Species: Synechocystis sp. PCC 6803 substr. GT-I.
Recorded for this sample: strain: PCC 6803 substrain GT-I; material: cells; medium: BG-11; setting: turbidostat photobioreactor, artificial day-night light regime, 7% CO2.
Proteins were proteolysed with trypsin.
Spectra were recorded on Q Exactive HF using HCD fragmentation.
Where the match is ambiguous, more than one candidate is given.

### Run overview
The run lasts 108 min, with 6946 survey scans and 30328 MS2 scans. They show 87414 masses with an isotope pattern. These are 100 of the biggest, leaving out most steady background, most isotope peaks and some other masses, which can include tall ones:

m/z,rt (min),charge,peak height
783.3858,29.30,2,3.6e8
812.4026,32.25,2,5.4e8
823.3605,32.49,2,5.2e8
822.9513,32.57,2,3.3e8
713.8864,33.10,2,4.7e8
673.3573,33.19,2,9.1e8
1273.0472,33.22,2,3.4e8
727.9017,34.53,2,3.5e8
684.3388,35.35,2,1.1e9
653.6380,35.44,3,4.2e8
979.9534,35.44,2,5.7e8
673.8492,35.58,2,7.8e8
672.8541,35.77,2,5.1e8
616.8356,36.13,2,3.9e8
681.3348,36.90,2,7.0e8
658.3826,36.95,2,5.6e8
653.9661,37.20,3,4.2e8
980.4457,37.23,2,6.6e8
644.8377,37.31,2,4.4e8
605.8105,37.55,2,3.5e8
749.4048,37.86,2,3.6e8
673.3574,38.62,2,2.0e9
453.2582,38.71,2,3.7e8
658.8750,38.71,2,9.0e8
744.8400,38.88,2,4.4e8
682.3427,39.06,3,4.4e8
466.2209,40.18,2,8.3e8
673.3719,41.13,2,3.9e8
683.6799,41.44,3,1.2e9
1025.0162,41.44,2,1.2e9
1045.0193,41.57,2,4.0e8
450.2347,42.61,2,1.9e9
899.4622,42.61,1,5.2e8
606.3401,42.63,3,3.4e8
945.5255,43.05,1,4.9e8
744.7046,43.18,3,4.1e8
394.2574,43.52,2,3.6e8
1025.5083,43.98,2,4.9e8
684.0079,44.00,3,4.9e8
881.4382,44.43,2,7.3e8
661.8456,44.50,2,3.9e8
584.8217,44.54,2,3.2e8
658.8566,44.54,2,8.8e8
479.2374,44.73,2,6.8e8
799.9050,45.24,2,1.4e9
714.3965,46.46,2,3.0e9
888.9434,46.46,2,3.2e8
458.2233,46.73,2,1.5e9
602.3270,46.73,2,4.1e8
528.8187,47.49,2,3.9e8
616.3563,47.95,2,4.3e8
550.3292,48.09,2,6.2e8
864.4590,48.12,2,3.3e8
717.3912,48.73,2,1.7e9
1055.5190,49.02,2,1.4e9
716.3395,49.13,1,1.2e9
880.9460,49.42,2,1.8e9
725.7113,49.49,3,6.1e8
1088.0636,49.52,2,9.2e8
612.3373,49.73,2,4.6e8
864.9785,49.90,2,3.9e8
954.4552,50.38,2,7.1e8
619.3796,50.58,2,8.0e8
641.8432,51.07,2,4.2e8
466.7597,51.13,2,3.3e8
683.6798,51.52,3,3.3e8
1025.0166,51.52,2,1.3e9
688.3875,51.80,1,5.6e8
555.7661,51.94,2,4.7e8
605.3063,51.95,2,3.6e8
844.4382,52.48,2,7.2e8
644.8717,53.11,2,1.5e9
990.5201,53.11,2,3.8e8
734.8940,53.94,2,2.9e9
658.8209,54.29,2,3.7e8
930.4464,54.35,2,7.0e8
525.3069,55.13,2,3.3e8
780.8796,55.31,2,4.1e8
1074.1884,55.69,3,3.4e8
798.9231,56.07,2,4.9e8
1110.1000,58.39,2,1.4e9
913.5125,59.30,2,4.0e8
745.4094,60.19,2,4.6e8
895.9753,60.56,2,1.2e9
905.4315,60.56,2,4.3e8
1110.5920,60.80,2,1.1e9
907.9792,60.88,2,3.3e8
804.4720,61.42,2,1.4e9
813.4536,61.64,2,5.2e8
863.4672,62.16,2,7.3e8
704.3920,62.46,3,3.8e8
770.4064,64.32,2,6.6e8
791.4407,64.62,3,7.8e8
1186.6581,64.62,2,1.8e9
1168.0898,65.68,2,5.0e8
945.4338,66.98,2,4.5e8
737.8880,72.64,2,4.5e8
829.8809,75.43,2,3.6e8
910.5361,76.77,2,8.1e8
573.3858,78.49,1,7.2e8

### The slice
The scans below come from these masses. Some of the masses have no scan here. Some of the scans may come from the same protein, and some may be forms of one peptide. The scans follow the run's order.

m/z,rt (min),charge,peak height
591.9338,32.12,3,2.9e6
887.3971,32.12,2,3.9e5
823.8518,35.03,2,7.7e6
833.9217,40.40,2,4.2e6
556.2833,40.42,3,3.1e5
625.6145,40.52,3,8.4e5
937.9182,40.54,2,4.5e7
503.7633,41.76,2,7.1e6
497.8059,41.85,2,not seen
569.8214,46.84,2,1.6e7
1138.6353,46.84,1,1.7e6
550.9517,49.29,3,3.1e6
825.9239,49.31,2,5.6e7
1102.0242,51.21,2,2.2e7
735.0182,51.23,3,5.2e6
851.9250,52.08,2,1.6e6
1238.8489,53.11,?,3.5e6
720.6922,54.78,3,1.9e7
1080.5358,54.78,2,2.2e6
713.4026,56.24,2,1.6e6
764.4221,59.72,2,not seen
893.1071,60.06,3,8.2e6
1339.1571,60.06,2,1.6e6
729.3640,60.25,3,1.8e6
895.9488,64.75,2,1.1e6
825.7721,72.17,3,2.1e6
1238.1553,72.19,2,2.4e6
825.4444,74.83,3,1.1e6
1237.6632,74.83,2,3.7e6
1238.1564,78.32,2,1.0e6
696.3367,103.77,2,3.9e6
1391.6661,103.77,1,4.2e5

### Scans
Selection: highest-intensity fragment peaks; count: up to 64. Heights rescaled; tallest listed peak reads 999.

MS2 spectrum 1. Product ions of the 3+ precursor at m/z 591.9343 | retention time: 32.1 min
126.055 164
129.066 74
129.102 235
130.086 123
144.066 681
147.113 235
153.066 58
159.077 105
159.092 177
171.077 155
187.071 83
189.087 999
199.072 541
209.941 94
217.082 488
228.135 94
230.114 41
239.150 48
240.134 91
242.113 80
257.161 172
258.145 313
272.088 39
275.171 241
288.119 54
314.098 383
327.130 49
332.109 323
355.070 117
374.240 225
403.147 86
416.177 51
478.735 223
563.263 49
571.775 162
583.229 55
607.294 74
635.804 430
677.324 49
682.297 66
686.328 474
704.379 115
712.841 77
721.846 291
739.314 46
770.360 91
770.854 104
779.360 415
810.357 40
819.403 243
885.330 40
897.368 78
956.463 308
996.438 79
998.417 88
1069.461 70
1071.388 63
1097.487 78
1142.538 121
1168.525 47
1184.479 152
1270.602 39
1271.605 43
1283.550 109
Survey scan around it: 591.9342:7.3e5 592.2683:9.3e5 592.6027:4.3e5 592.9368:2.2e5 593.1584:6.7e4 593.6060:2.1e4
Hits:
- DTDATGAWHDC(cam)GIVQK, secure, 99%
From: Delta-aminolevulinic acid dehydratase (hemB, P77969)
Matched peaks:
y1 147.11
y2 275.17
y3 374.24
y6 704.38
y7 819.40
y8 956.46
y8^2 478.74
y9 1142.54
y9^2 571.78
y10^2 607.29
y11 1270.60
y11^2 635.80
y12^2 686.33
y13^2 721.85
y14^2 779.36
b2 217.08
b3 332.11
b4 403.15
y1-H2O 129.10
y1-NH3 130.09
y2-H2O 257.16
y2-NH3 258.15
y9-NH3^2 563.26
y12-H2O^2 677.32
y13-H2O^2 712.84
y14-H2O^2 770.36
y14-NH3^2 770.85
b2-H2O 199.07
b3-H2O 314.10
a2 189.09
int. GA 129.07
int. TG 159.08
int. DA 187.07
int. VQ 228.14
int. ATG 230.11
int. TDA 288.12
Imm-W 159.09
y11 13C 1271.61

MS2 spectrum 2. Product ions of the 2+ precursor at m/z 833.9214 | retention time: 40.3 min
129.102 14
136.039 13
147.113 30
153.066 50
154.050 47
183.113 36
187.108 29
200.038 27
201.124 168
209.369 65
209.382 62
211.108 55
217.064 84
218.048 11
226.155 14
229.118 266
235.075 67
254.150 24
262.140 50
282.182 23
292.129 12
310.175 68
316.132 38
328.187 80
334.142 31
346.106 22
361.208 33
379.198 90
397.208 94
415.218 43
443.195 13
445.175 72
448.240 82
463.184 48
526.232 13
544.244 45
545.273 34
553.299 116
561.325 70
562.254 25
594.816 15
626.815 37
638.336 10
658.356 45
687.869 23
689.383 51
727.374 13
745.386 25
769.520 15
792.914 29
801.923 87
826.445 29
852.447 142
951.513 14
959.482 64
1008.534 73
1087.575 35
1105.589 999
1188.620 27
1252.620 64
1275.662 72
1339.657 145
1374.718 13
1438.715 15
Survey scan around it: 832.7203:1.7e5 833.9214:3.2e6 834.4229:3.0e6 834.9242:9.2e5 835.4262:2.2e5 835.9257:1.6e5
Hits:
- EVVSM(ox)PGVYQLSVDK, secure, 99%
From: Delta-aminolevulinic acid dehydratase (hemB, P77969)
Matched peaks:
y1 147.11
y2 262.14
y3 361.21
y4 448.24
y5 561.33
y6 689.38
y7 852.45
y8 951.51
y9 1008.53
y10 1105.59
y10^2 553.30
y11 1252.62
y11^2 626.82
y12 1339.66
y13 1438.72
b2 229.12
b3 328.19
b4 415.22
b5 562.25
y1-H2O 129.10
y10-H2O 1087.58
y11-CH4SO 1188.62
y11-CH4SO^2 594.82
y12-CH4SO 1275.66
y13-CH4SO 1374.72
b2-H2O 211.11
b3-H2O 310.18
b4-H2O 397.21
b5-H2O 544.24
a2 201.12
precursor-CH4SO^2 801.92
int. VS 187.11
int. SM(ox)-H2O 217.06
int. SM(ox) 235.08
int. PGV 254.15
int. YQ 292.13
int. VSM(ox)-H2O 316.13
int. VSM(ox) 334.14
int. PGVYQ 545.27
int. PGVYQL 658.36

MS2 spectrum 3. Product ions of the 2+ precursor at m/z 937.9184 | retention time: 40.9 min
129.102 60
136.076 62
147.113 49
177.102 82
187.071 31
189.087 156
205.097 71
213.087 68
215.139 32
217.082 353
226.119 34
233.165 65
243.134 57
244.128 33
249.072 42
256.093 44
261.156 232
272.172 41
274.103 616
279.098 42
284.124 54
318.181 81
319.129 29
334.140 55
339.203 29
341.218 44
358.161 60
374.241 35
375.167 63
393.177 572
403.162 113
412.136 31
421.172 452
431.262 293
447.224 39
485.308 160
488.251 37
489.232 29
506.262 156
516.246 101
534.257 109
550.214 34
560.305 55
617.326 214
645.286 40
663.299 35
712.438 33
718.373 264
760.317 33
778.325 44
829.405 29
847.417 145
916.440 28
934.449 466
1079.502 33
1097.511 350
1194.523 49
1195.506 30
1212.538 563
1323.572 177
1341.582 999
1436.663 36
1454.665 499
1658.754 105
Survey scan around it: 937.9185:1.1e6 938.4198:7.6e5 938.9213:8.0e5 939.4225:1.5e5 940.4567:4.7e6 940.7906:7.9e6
Hits:
- SEGFIEDYSETGEGINK, secure, 99%
From: Small ribosomal subunit protein uS8 (rpsH, P73307)
Matched peaks:
y1 147.11
y2 261.16
y3 374.24
y4 431.26
y5 560.31
y6 617.33
y7 718.37
y8 847.42
y9 934.45
y10 1097.51
y11 1212.54
y12 1341.58
y13 1454.67
y15 1658.75
b2 217.08
b3 274.10
b4 421.17
b5 534.26
b6 663.30
b7 778.33
y1-H2O 129.10
y2-NH3 244.13
y8-H2O 829.41
y9-H2O 916.44
y10-H2O 1079.50
y11-H2O 1194.52
y11-NH3 1195.51
y12-H2O 1323.57
y13-H2O 1436.66
b3-H2O 256.09
b4-H2O 403.16
b5-H2O 516.25
b6-H2O 645.29
b7-H2O 760.32
a2 189.09
a4 393.18
a5 506.26
int. GF-CO 177.10
int. EG 187.07
int. GF 205.10
int. IE-CO 215.14
int. IE 243.13
int. DY 279.10
int. GFI 318.18
int. EGF 334.14
int. IED 358.16
int. EGFI 447.22
Imm-Y 136.08

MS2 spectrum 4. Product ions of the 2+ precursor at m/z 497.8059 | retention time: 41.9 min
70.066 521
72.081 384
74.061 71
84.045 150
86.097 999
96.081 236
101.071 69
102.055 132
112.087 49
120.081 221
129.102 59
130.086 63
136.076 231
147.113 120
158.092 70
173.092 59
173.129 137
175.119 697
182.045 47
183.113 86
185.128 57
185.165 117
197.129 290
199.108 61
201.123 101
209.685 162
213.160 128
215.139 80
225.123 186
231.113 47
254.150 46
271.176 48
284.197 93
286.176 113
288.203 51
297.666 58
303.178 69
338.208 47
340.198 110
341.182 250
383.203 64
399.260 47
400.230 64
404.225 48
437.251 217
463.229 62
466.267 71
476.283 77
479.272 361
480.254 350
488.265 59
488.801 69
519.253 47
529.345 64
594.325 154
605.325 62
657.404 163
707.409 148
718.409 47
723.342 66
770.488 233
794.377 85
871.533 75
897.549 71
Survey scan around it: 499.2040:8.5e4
Hits:
- (+26)-PTIQQLIR, probable, 85%
From: Small ribosomal subunit protein uS12 (rpsL, P74230)
Matched peaks:
y1 175.12
y2 288.20
y4 529.35
y5 657.40
y6 770.49
y7 871.53
b2 225.12
b3 338.21
b4 466.27
b5 594.33
b6 707.41
y1-NH3 158.09
y2-NH3 271.18
a1 96.08
a2 197.13
precursor-H2O^2 488.80
int. TI 215.14
Imm-P 70.07
Imm-T 74.06
Imm-Q-NH3 84.05
Imm-L/I 86.10
Imm-Q 101.07
Imm-R-NH3 112.09

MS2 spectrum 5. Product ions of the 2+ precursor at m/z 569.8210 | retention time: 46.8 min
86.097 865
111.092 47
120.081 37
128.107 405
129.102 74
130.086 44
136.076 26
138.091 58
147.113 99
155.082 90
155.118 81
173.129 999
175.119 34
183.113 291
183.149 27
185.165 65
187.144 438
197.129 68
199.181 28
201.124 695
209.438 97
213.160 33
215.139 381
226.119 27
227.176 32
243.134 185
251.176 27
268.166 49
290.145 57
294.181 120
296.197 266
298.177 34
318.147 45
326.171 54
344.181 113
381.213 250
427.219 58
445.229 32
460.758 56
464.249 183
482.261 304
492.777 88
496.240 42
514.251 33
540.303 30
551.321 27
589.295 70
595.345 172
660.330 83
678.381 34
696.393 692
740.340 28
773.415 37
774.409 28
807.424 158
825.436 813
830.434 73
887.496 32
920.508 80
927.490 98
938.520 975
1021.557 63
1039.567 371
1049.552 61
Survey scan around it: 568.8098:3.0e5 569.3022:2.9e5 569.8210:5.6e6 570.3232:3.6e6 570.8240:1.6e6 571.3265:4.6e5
Hits:
- VTLETLTSFK, secure, 99%
From: Delta-aminolevulinic acid dehydratase (hemB, P77969)
Matched peaks:
y1 147.11
y2 294.18
y3 381.21
y4 482.26
y5 595.35
y5^2 298.18
y6 696.39
y7 825.44
y8 938.52
y9 1039.57
b2 201.12
y1-H2O 129.10
y1-NH3 130.09
y4-H2O 464.25
y6-H2O 678.38
y7-H2O 807.42
y8-H2O 920.51
y8-H2O^2 460.76
y9-H2O 1021.56
b2-H2O 183.11
b3-H2O 296.20
a2 173.13
int. TL-CO 187.14
int. TL-H2O 197.13
int. TL 215.14
int. LE 243.13
int. TLE-H2O 326.17
int. TLE 344.18
int. TLET 445.23
Imm-L/I 86.10
Imm-F 120.08
Probably co-isolated: VLPGIAALDDR [z=2] - y1 175.12, b2 213.16, y2 290.15, y5 589.30, y6 660.33, y7 773.42, y8 830.43, y9 927.49

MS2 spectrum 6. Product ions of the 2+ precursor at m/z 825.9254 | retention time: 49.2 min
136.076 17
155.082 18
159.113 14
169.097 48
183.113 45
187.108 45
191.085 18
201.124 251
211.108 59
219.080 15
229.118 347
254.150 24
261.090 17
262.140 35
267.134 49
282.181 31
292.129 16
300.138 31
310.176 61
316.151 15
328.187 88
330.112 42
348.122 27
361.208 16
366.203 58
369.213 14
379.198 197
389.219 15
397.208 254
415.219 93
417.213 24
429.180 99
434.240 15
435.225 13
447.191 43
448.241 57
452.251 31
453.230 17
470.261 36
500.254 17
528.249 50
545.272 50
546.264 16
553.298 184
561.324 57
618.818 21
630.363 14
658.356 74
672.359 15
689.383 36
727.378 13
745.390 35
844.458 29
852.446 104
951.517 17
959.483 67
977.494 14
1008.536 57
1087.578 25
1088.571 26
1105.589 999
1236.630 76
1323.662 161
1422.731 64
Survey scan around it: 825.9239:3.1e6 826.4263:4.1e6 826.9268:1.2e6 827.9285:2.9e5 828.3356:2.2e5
Against scan 2, this peptide measures about 15.99 Da lighter. Recurring here: scan 2's y4, y5, y6, y7, y8, y9, y10 and y10^2. Moved by the same mass, divided by the ion's charge: that scan's b5 to 546.26, y11 to 1236.63, y11^2 to 618.82, y12 to 1323.66, y13 to 1422.73.
Hits:
- EVVSMPGVYQLSVDK, secure, 99%
From: Delta-aminolevulinic acid dehydratase (hemB, P77969)
Matched peaks:
y2 262.14
y3 361.21
y4 448.24
y5 561.32
y6 689.38
y7 852.45
y8 951.52
y9 1008.54
y10 1105.59
y10^2 553.30
y11 1236.63
y11^2 618.82
y12 1323.66
y13 1422.73
b2 229.12
b3 328.19
b4 415.22
b5 546.26
y6-NH3 672.36
y10-H2O 1087.58
y10-NH3 1088.57
b2-H2O 211.11
b3-H2O 310.18
b4-H2O 397.21
b5-H2O 528.25
a2 201.12
int. PG 155.08
int. VS-CO 159.11
int. VS-H2O 169.10
int. VS 187.11
int. SM-CO 191.09
int. SM 219.08
int. PGV 254.15
int. YQ 292.13
int. PGVY 417.21
int. PGVYQ 545.27
int. PGVYQL 658.36
Imm-Y 136.08

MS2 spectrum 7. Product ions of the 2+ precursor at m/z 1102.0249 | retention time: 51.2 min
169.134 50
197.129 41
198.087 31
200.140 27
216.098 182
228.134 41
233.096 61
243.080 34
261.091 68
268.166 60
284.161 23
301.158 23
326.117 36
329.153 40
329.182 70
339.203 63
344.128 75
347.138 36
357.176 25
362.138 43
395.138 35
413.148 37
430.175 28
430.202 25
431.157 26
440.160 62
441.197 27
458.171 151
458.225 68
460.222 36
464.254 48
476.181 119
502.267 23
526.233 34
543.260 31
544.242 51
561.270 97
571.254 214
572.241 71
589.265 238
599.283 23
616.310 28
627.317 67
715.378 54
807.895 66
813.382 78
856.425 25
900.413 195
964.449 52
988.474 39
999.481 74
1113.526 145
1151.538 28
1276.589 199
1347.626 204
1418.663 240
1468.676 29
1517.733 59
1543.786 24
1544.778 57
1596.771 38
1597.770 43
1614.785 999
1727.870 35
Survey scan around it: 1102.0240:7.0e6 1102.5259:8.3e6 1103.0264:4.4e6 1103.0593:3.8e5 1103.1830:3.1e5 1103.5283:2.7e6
Hits:
- EMTNLPVAAYNVSGEYSMVK, secure, 99%
From: Delta-aminolevulinic acid dehydratase (hemB, P77969)
Matched peaks:
y4 464.25
y5 627.32
y7 813.38
y8 900.41
y9 999.48
y10 1113.53
y11 1276.59
y12 1347.63
y13 1418.66
y14 1517.73
y15 1614.79
y15^2 807.90
y16 1727.87
b2 261.09
b3 362.14
b4 476.18
b5 589.27
b8 856.43
y15-H2O 1596.77
y15-NH3 1597.77
b2-H2O 243.08
b3-H2O 344.13
b4-H2O 458.17
b5-H2O 571.25
b5-NH3 572.24
a2 233.10
a5 561.27
int. PV-CO 169.13
int. PV 197.13
int. TN-H2O 198.09
int. NL-CO 200.14
int. TN 216.10
int. NL 228.13
int. PVA 268.17
int. TNL 329.18
int. PVAA 339.20
int. MTN 347.14
int. MTNL 460.22
int. PVAAY 502.27
int. PVAAYN 616.31

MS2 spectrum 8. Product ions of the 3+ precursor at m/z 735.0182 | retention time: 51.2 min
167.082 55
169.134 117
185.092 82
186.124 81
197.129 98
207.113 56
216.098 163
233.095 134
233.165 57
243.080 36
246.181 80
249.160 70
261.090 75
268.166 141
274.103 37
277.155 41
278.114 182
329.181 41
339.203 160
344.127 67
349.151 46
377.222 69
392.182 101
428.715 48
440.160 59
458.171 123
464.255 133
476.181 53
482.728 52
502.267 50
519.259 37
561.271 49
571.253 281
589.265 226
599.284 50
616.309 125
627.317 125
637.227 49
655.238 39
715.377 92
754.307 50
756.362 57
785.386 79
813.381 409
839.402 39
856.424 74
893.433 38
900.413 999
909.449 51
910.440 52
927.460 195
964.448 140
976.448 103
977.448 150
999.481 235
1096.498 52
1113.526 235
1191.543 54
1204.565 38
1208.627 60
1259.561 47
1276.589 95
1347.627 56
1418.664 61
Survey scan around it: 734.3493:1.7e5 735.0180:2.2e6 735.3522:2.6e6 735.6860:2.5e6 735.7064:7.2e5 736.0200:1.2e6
Same neutral mass as scan 7, in a different charge state and at about the same time. Recurring here: that scan's y5, y7, y8, y9, y10, y11, y12 and y13.
Hits:
- EMTNLPVAAYNVSGEYSMVK, secure, 99%
From: Delta-aminolevulinic acid dehydratase (hemB, P77969)
Matched peaks:
y2 246.18
y3 377.22
y4 464.26
y5 627.32
y6 756.36
y7 813.38
y8 900.41
y9 999.48
y10 1113.53
y11 1276.59
y12 1347.63
y13 1418.66
b2 261.09
b4 476.18
b5 589.27
b7 785.39
b8 856.42
b9 927.46
b11 1204.57
y10-NH3 1096.50
y11-NH3 1259.56
b2-H2O 243.08
b3-H2O 344.13
b4-H2O 458.17
b5-H2O 571.25
b8-NH3 839.40
b9-H2O 909.45
b9-NH3 910.44
a2 233.10
a5 561.27
int. PV-CO 169.13
int. PV 197.13
int. TN 216.10
int. PVA 268.17
int. SGE 274.10
int. YN 278.11
int. TNL 329.18
int. PVAA 339.20
int. AYN 349.15
int. PVAAY 502.27
int. PVAAYN 616.31

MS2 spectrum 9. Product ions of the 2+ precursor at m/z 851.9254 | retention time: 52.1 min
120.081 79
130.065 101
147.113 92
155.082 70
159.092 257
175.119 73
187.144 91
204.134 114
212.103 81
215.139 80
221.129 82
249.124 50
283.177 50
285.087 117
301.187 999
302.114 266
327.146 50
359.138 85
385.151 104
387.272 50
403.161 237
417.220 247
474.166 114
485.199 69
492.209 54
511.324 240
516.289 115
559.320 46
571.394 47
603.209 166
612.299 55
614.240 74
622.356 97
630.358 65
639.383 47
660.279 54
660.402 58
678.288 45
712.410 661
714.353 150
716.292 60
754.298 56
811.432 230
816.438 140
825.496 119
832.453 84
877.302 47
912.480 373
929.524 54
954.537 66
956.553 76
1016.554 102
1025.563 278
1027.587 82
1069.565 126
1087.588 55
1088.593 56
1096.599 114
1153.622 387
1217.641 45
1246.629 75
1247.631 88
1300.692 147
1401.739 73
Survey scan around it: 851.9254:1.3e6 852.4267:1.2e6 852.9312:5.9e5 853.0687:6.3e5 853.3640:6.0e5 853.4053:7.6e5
Hits:
- WDTFGALTGDQPLPGK, secure, 99%
From: prolycopene isomerase (sll0033, Q55455)
Matched peaks:
y1 147.11
y2 204.13
y3 301.19
y5 511.32
y6 639.38
y8 811.43
y9 912.48
y10 1025.56
y11 1096.60
y12 1153.62
y13 1300.69
y14 1401.74
b2 302.11
b3 403.16
b6 678.29
y3-H2O 283.18
y6-NH3 622.36
b3-H2O 385.15
b6-H2O 660.28
int. PG 155.08
int. LT-CO 187.14
int. LT 215.14
int. TF-CO 221.13
int. TF 249.12
Imm-F 120.08
Imm-W 159.09

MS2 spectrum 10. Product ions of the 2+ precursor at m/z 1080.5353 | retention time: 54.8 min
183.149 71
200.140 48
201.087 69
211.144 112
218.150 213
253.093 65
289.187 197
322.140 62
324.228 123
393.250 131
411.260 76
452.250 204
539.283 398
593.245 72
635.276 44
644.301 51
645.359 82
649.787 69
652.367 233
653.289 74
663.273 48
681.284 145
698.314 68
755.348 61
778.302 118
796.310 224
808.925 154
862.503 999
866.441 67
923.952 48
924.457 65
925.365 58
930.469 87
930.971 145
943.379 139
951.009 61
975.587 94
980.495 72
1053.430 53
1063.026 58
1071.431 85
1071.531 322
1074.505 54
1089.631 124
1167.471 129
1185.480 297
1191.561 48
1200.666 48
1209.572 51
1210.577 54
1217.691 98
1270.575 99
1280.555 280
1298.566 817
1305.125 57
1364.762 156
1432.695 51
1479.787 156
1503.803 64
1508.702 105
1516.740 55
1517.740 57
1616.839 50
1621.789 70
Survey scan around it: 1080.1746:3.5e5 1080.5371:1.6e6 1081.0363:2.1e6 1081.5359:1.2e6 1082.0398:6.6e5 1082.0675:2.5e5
Hits:
- EALDDHDFQNIPILSYAAK, secure, 99%
From: Delta-aminolevulinic acid dehydratase (hemB, P77969)
Matched peaks:
y2 218.15
y3 289.19
y4 452.25
y5 539.28
y6 652.37
y8 862.50
y9 975.59
y10 1089.63
y11 1217.69
y12 1364.76
y13 1479.79
y14 1616.84
y14^2 808.93
y15^2 866.44
y16^2 923.95
y17^2 980.50
b2 201.09
b6 681.28
b7 796.31
b8 943.38
b9 1071.43
b10 1185.48
b10^2 593.25
b11 1298.57
b11^2 649.79
b12^2 698.31
b13 1508.70
b14 1621.79
y2-H2O 200.14
y11-NH3 1200.67
b6-H2O 663.27
b7-H2O 778.30
b8-H2O 925.37
b9-H2O 1053.43
b10-H2O 1167.47
b11-H2O 1280.56
a6 653.29
a11 1270.58
precursor-H2O^2 1071.53
int. IP-CO 183.15
int. IP 211.14
int. DH 253.09
int. SYA 322.14
int. IPI 324.23
int. PILS 411.26
int. PILSYA 645.36
y16^2 13C 924.46

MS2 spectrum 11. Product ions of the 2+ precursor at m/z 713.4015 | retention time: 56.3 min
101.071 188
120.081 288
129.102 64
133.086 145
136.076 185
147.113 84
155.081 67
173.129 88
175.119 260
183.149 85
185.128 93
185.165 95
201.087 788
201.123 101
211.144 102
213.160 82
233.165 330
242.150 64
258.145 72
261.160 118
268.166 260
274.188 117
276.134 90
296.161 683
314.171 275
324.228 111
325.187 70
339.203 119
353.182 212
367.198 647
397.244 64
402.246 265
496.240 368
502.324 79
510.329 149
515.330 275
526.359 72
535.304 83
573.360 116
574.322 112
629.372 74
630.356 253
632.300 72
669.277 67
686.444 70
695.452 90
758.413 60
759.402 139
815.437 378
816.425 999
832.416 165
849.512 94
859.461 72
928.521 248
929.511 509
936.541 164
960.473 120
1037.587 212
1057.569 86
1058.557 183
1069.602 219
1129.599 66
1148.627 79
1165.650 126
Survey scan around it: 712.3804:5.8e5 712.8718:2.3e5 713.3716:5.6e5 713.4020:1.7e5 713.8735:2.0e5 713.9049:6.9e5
Hits:
- IFQTSYLALLEK, secure, 99%
From: Sll1534 protein (sll1534, P74348)
Matched peaks:
y1 147.11
y4 502.32
y5 573.36
y6 686.44
y7 849.51
y8 936.54
y10 1165.65
b2 261.16
y1-H2O 129.10
y2-H2O 258.15
y10-NH3 1148.63
y10-H2O^2 574.32
a2 233.17
Imm-Q 101.07
Imm-F 120.08
Imm-Y 136.08

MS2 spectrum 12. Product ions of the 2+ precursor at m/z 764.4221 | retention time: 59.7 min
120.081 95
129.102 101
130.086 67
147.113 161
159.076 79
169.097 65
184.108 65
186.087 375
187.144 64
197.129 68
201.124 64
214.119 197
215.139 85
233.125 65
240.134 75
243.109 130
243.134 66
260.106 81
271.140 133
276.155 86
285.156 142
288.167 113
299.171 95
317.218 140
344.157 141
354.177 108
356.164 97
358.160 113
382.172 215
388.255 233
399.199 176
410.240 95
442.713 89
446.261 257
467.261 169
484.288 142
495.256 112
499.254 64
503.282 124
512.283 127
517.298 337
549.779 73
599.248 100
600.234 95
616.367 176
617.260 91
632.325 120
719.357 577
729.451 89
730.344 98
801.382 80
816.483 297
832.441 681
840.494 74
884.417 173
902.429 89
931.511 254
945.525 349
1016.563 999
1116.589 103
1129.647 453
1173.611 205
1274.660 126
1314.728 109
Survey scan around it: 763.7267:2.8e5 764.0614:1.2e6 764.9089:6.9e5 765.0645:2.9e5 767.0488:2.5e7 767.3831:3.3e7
Hits:
- GGVGQIAESLVAGLEK, secure, 99%
From: prolycopene isomerase (sll0033, Q55455)
Matched peaks:
y1 147.11
y2 276.16
y4 446.26
y5 517.30
y6 616.37
y7 729.45
y8 816.48
y9 945.53
y10 1016.56
y11 1129.65
y13 1314.73
b3 214.12
b4 271.14
b5 399.20
b6 512.28
y1-H2O 129.10
y1-NH3 130.09
b5-NH3 382.17
b6-NH3 495.26
a6 484.29
int. GQ 186.09
int. SL 201.12
int. LE-CO 215.14
int. LE 243.13
int. VGQ 285.16
int. GQI 299.17
Probably co-isolated: QMLEDIATLTGGQVISEDAGLK [z=3] - b2 260.11, y3 317.22, y4 388.26, y5 503.28, b5 617.26, y6 632.33, y7 719.36, b6 730.34, b7 801.38, y8 832.44, b8 902.43, y9 931.51, y11 1116.59, y12 1173.61, y13 1274.66

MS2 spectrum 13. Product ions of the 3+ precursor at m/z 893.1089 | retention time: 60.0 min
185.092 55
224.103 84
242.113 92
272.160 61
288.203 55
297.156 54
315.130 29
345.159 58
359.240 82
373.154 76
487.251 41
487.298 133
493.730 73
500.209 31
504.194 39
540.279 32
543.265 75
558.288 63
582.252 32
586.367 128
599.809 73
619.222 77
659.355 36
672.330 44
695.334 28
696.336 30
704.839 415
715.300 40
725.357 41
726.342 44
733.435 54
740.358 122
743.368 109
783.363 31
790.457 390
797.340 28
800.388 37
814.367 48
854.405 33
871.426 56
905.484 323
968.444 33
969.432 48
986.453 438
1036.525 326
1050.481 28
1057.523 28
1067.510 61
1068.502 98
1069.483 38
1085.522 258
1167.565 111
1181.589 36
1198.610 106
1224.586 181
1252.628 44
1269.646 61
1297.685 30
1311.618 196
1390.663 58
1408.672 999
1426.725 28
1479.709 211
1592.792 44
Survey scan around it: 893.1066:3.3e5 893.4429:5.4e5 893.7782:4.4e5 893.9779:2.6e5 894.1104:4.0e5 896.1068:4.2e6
Hits:
- TAVSQANAGADVIAPSGMMDGFVQAIR, secure, 99%
From: Delta-aminolevulinic acid dehydratase (hemB, P77969)
Matched peaks:
y2 288.20
y3 359.24
y4 487.30
y5 586.37
y6 733.44
y7 790.46
y8 905.48
y9 1036.53
y10 1167.57
y11 1224.59
y12 1311.62
y13 1408.67
y13^2 704.84
y14 1479.71
y14^2 740.36
y15 1592.79
b3 272.16
b5 487.25
b6 558.29
b7 672.33
b8 743.37
b9 800.39
b10 871.43
b11 986.45
b12 1085.52
b13 1198.61
b14 1269.65
y13-H2O 1390.66
b6-H2O 540.28
b8-H2O 725.36
b8-NH3 726.34
b9-NH3 783.36
b10-NH3 854.41
b11-H2O 968.44
b11-NH3 969.43
b12-H2O 1067.51
b12-NH3 1068.50
b13-NH3 1181.59
b14-NH3 1252.63
a12 1057.52
int. PS 185.09
int. PSG-H2O 224.10
int. PSG 242.11
int. AGAD 315.13
int. PSGM 373.15
int. PSGMM 504.19
int. PSGMMD 619.22

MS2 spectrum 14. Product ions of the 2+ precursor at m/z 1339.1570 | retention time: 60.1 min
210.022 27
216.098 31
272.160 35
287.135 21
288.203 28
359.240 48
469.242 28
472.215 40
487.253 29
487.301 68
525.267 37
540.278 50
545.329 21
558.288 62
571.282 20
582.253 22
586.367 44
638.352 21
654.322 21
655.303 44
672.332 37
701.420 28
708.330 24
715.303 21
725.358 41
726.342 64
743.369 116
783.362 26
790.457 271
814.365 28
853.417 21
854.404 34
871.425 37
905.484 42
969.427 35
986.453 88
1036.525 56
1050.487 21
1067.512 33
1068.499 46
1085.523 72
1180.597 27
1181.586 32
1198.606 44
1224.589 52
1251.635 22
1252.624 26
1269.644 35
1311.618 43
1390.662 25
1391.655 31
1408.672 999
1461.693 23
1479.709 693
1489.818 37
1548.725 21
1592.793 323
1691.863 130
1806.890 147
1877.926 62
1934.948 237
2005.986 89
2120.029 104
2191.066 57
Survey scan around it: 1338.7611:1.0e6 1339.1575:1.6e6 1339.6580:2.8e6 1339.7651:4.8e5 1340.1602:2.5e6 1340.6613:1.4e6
Same neutral mass as scan 13, in a different charge state and at about the same time. Shared peaks include scan 13's y7, y8, y9, y11, y12, y13, y14 and y15.
Hits:
- TAVSQANAGADVIAPSGMMDGFVQAIR, secure, 99%
From: Delta-aminolevulinic acid dehydratase (hemB, P77969)
Matched peaks:
y2 288.20
y3 359.24
y4 487.30
y5 586.37
y7 790.46
y8 905.48
y9 1036.53
y11 1224.59
y12 1311.62
y13 1408.67
y14 1479.71
y15 1592.79
y16 1691.86
y17 1806.89
y18 1877.93
y19 1934.95
y20 2005.99
y21 2120.03
y22 2191.07
b3 272.16
b5 487.25
b6 558.29
b7 672.33
b8 743.37
b10 871.43
b11 986.45
b12 1085.52
b13 1198.61
b14 1269.64
y13-H2O 1390.66
y13-NH3 1391.66
y14-H2O 1461.69
b5-H2O 469.24
b6-H2O 540.28
b7-H2O 654.32
b7-NH3 655.30
b8-H2O 725.36
b8-NH3 726.34
b9-NH3 783.36
b10-H2O 853.42
b10-NH3 854.40
b11-NH3 969.43
b12-H2O 1067.51
b12-NH3 1068.50
b13-H2O 1180.60
b13-NH3 1181.59
b14-H2O 1251.64
b14-NH3 1252.62
int. SQ 216.10
int. SQA 287.14

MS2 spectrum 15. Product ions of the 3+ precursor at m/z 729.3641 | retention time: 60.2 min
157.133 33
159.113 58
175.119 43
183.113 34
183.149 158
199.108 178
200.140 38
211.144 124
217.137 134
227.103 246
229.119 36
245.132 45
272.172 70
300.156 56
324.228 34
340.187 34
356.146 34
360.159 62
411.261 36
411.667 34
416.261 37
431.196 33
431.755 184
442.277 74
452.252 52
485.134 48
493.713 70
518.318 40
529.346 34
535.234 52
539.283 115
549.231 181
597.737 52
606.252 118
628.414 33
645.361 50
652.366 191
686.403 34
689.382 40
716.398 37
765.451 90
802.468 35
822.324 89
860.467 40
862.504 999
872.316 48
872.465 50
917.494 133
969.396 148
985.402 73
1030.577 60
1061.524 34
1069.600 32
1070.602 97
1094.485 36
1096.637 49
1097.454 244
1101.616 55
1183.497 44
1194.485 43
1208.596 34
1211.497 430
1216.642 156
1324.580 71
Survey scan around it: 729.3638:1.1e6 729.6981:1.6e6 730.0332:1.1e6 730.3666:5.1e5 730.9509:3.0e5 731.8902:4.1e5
Compared with scan 10, this peptide measures about 26.01 Da heavier. Shared peaks include that scan's y4, y5, y6 and y8. Moved by the same mass: scan 10's b2 to 227.10, b7 to 822.32, b8 to 969.40, b9 to 1097.45, b10 to 1211.50.
Hits:
- (+26)-EALDDHDFQNIPILSYAAK, probable, 90%
From: Delta-aminolevulinic acid dehydratase (hemB, P77969)
Matched peaks:
y4 452.25
y5 539.28
y6 652.37
y7 765.45
y8 862.50
y8^2 431.76
b2 227.10
b3 340.19
b7 822.32
b7^2 411.67
b8 969.40
b9 1097.45
b9^2 549.23
b10 1211.50
b10^2 606.25
b11 1324.58
y2-H2O 200.14
b10-NH3^2 597.74
a2 199.11
a10 1183.50
int. IP-CO 183.15
int. IP 211.14
int. LD 229.12
int. ALD 300.16
int. IPI 324.23
int. PILS 411.26
int. PILSYA 645.36

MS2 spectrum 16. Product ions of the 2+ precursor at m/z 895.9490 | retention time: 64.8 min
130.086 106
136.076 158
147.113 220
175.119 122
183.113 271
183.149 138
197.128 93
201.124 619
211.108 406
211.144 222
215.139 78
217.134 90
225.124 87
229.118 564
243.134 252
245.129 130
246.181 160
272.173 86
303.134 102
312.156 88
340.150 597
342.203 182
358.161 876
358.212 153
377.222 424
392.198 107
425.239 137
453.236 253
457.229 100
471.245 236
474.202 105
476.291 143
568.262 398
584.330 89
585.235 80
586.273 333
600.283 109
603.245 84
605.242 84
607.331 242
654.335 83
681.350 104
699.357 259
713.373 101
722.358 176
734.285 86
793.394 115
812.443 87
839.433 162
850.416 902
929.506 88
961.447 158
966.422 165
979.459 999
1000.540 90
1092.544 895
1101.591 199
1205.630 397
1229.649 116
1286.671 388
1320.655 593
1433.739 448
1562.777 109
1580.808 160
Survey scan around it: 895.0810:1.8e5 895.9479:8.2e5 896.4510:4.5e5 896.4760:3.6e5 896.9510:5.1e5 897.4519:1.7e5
Hits:
- EVELDLLEGADMVMVK, secure, 99%
From: Delta-aminolevulinic acid dehydratase (hemB, P77969)
Matched peaks:
y1 147.11
y2 246.18
y3 377.22
y4 476.29
y5 607.33
y6 722.36
y7 793.39
y8 850.42
y9 979.46
y10 1092.54
y11 1205.63
y12 1320.66
y13 1433.74
y14 1562.78
b2 229.12
b3 358.16
b4 471.25
b5 586.27
b6 699.36
b7 812.44
y1-NH3 130.09
y9-H2O 961.45
b2-H2O 211.11
b3-H2O 340.15
b4-H2O 453.24
b5-H2O 568.26
b6-H2O 681.35
a2 201.12
int. EL-CO 215.14
int. EL-H2O 225.12
int. EL 243.13
int. VEL 342.20
int. VELD 457.23

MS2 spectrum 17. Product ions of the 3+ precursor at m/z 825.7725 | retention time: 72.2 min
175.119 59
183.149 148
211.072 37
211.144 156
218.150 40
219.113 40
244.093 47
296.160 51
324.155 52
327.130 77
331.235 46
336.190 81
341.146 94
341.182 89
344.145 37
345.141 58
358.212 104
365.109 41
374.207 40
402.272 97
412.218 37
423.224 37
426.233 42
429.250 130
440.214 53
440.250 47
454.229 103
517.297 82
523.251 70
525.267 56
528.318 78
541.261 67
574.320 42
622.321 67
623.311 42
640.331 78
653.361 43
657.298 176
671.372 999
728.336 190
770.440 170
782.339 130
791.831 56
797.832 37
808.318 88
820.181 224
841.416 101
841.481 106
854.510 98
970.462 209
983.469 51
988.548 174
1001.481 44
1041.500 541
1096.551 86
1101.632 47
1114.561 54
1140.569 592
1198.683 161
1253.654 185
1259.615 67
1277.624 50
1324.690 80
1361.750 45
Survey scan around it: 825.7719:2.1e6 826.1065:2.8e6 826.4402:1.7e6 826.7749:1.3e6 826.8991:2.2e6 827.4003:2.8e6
Hits:
- ENTLTVN(deam)DLIYPLFAVPGN(deam)AIAK, probable, 95%
From: Delta-aminolevulinic acid dehydratase (hemB, P77969)
Matched peaks:
y2 218.15
y3 331.24
y4 402.27
y5 517.30
y6 574.32
y7 671.37
y7^2 336.19
y8 770.44
y9 841.48
y10 988.55
y11 1101.63
y12 1198.68
y13 1361.75
b2 244.09
b3 345.14
b9 1001.48
b10 1114.56
b11 1277.62
b3-H2O 327.13
b4-H2O 440.21
b5-H2O 541.26
b6-H2O 640.33
b9-H2O 983.47
b10-H2O 1096.55
b11-H2O 1259.62
int. PGN(deam)A 341.15
int. N(deam)DL 344.15
int. PLF 358.21
int. IYP 374.21
int. PLFA 429.25
int. PGN(deam)AI 454.23
int. PGN(deam)AIA 525.27
int. PLFAV 528.32

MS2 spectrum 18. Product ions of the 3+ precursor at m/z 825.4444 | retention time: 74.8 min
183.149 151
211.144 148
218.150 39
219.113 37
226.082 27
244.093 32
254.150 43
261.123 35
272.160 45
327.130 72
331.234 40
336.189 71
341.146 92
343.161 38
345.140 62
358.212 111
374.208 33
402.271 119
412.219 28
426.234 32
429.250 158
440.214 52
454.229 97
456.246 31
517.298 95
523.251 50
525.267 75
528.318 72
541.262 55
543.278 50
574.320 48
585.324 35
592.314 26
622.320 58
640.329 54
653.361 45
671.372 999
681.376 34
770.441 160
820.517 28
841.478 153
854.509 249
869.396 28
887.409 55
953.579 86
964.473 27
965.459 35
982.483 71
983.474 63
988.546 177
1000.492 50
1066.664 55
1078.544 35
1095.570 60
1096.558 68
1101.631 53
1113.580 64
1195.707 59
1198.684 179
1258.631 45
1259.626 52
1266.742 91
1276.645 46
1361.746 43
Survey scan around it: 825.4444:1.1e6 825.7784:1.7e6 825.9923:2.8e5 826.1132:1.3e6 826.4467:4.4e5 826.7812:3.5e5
Relative to scan 17, this peptide measures about 0.98 Da lighter. Shared peaks include that scan's y7, y7^2, y8, y9, y10, y11, y12 and y13. Shifted by that mass: that scan's b9 to 1000.49, b10 to 1113.58, b11 to 1276.65.
Hits:
- ENTLTVNDLIYPLFAVPGN(deam)AIAK, secure, 99%
From: Delta-aminolevulinic acid dehydratase (hemB, P77969)
Matched peaks:
y2 218.15
y3 331.23
y4 402.27
y5 517.30
y6 574.32
y7 671.37
y7^2 336.19
y8 770.44
y9 841.48
y10 988.55
y11 1101.63
y12 1198.68
y13 1361.75
y13^2 681.38
b2 244.09
b3 345.14
b8 887.41
b9 1000.49
b10 1113.58
b11 1276.65
b2-H2O 226.08
b3-H2O 327.13
b4-H2O 440.21
b5-H2O 541.26
b6-H2O 640.33
b8-H2O 869.40
b9-H2O 982.48
b9-NH3 983.47
b10-H2O 1095.57
b10-NH3 1096.56
b11-H2O 1258.63
b11-NH3 1259.63
int. PL-CO 183.15
int. PL 211.14
int. FA 219.11
int. VPG 254.15
int. YP 261.12
int. PGN(deam)A 341.15
int. NDL 343.16
int. PLF 358.21
int. IYP 374.21
int. PLFA 429.25
int. PGN(deam)AI 454.23
int. NDLI 456.25
int. PGN(deam)AIA 525.27
int. PLFAV 528.32

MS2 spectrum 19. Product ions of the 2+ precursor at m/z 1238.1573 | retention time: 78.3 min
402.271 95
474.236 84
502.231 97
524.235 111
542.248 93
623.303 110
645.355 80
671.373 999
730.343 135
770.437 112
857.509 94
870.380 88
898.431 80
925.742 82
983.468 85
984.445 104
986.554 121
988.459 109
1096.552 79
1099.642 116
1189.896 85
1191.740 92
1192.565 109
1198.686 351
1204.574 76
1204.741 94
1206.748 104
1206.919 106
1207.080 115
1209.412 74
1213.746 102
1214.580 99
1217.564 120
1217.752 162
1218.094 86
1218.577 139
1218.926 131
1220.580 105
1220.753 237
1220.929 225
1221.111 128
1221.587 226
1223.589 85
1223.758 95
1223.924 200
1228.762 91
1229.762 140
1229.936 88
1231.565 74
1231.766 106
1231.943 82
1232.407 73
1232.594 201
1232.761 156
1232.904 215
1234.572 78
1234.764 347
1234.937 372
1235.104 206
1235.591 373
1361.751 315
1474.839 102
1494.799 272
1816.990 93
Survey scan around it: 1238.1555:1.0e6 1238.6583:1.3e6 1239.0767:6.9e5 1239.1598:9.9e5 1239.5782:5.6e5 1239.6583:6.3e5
Same neutral mass as scan 17, in a different charge state, but 6 min later. A modification may sit on another residue here, which would move the fragments between the two sites. Shared peaks include that scan's y4, y7, y8, y12 and y13.
Hits:
- EN(deam)TLTVNDLIYPLFAVPGN(deam)AIAK, favoured, 80%
From: Delta-aminolevulinic acid dehydratase (hemB, P77969), if the peptide is right
Matched peaks:
y4 402.27
y7 671.37
y8 770.44
y12 1198.69
y13 1361.75
y14 1474.84
y17 1816.99
b5-H2O 542.25
b8-H2O 870.38
b9-H2O 983.47
b9-NH3 984.45
b10-H2O 1096.55

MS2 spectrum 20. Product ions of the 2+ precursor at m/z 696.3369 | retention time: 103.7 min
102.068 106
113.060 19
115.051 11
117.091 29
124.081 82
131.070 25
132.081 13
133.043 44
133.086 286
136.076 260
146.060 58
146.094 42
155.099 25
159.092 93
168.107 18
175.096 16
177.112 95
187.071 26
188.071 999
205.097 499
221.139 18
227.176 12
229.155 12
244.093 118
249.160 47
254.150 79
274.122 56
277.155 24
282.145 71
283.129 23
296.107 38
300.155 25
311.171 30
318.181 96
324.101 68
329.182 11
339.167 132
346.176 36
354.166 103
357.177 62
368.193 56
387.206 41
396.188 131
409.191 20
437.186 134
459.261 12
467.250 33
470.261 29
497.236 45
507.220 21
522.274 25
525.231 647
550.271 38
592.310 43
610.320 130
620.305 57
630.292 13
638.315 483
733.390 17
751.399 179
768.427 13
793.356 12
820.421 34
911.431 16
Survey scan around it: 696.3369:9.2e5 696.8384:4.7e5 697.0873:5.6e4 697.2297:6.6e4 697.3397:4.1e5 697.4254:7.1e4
Hits:
- (pyro)-QGIGGEILC(cam)YIW, secure, 99%
From: Small ribosomal subunit protein uS8 (rpsH, P73307)
Matched peaks:
y1 205.10
y2 318.18
b3 282.15
b4 339.17
b5 396.19
b6 525.23
b7 638.32
b8 751.40
b9 911.43
b6-H2O 507.22
b7-H2O 620.31
b8-H2O 733.39
a3 254.15
a4 311.17
a5 368.19
a6 497.24
a7 610.32
int. GG 115.05
int. GE 187.07
int. IL 227.18
int. GGE 244.09
int. YI-CO 249.16
int. LC(cam) 274.12
int. YI 277.16
int. C(cam)Y-CO 296.11
int. GEI 300.16
int. C(cam)Y 324.10
int. IGGE 357.18
int. ILC(cam) 387.21
int. LC(cam)Y 437.19
int. ILC(cam)Y 550.27
Imm-C(cam) 133.04
Imm-Y 136.08
Imm-W 159.09

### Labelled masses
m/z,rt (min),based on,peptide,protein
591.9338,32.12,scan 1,DTDATGAWHDC(cam)GIVQK,hemB
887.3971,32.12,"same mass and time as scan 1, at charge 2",DTDATGAWHDC(cam)GIVQK,hemB
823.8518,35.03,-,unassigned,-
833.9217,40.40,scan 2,EVVSM(ox)PGVYQLSVDK,hemB
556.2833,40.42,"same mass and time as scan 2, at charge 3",EVVSM(ox)PGVYQLSVDK,hemB
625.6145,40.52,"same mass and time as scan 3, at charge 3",SEGFIEDYSETGEGINK,rpsH
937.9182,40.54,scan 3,SEGFIEDYSETGEGINK,rpsH
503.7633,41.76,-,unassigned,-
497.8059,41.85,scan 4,(+26)-PTIQQLIR,rpsL
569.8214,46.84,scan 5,VTLETLTSFK,hemB
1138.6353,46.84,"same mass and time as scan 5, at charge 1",VTLETLTSFK,hemB
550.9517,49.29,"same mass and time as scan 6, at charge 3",EVVSMPGVYQLSVDK,hemB
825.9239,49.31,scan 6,EVVSMPGVYQLSVDK,hemB
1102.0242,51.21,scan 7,EMTNLPVAAYNVSGEYSMVK,hemB
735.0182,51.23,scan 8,EMTNLPVAAYNVSGEYSMVK,hemB
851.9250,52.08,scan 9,WDTFGALTGDQPLPGK,prolycopene isomerase (Q55455)
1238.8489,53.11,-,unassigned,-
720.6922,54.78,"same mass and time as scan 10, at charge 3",EALDDHDFQNIPILSYAAK,hemB
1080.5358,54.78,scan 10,EALDDHDFQNIPILSYAAK,hemB
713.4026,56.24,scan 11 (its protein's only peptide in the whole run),IFQTSYLALLEK,Sll1534 protein (P74348) (rests on one peptide)
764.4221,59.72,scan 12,GGVGQIAESLVAGLEK,prolycopene isomerase (Q55455)
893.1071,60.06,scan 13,TAVSQANAGADVIAPSGMMDGFVQAIR,hemB
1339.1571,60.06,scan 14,TAVSQANAGADVIAPSGMMDGFVQAIR,hemB
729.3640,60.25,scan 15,(+26)-EALDDHDFQNIPILSYAAK,hemB
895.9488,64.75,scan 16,EVELDLLEGADMVMVK,hemB
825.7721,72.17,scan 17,ENTLTVN(deam)DLIYPLFAVPGN(deam)AIAK,hemB
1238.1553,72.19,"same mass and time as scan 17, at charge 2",ENTLTVN(deam)DLIYPLFAVPGN(deam)AIAK,hemB
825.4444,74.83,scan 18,ENTLTVNDLIYPLFAVPGN(deam)AIAK,hemB
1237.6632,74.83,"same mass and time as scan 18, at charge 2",ENTLTVNDLIYPLFAVPGN(deam)AIAK,hemB
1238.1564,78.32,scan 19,EN(deam)TLTVNDLIYPLFAVPGN(deam)AIAK (uncertain),"hemB, if the peptide is right"
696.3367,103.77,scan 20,(pyro)-QGIGGEILC(cam)YIW,rpsH
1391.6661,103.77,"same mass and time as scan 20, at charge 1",(pyro)-QGIGGEILC(cam)YIW,rpsH

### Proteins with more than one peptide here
- Scans 1, 2, 5, 6, 7, 8, 10, 13, 14, 15, 16, 17 and 18: 8 peptides of Delta-aminolevulinic acid dehydratase (hemB, P77969). These scans cover residues 22-59, 85-100, 153-198, 236-251, 265-284 and 297-306 of its 327 residues. Scan 19 may belong here too.
- Scans 3 and 20: 2 peptides of Small ribosomal subunit protein uS8 (rpsH, P73307). These scans cover residues 42-58 and 122-133 of its 133 residues.
- Scans 9 and 12: 2 peptides of prolycopene isomerase (sll0033, Q55455). These scans cover residues 232-247 and 291-306 of its 501 residues.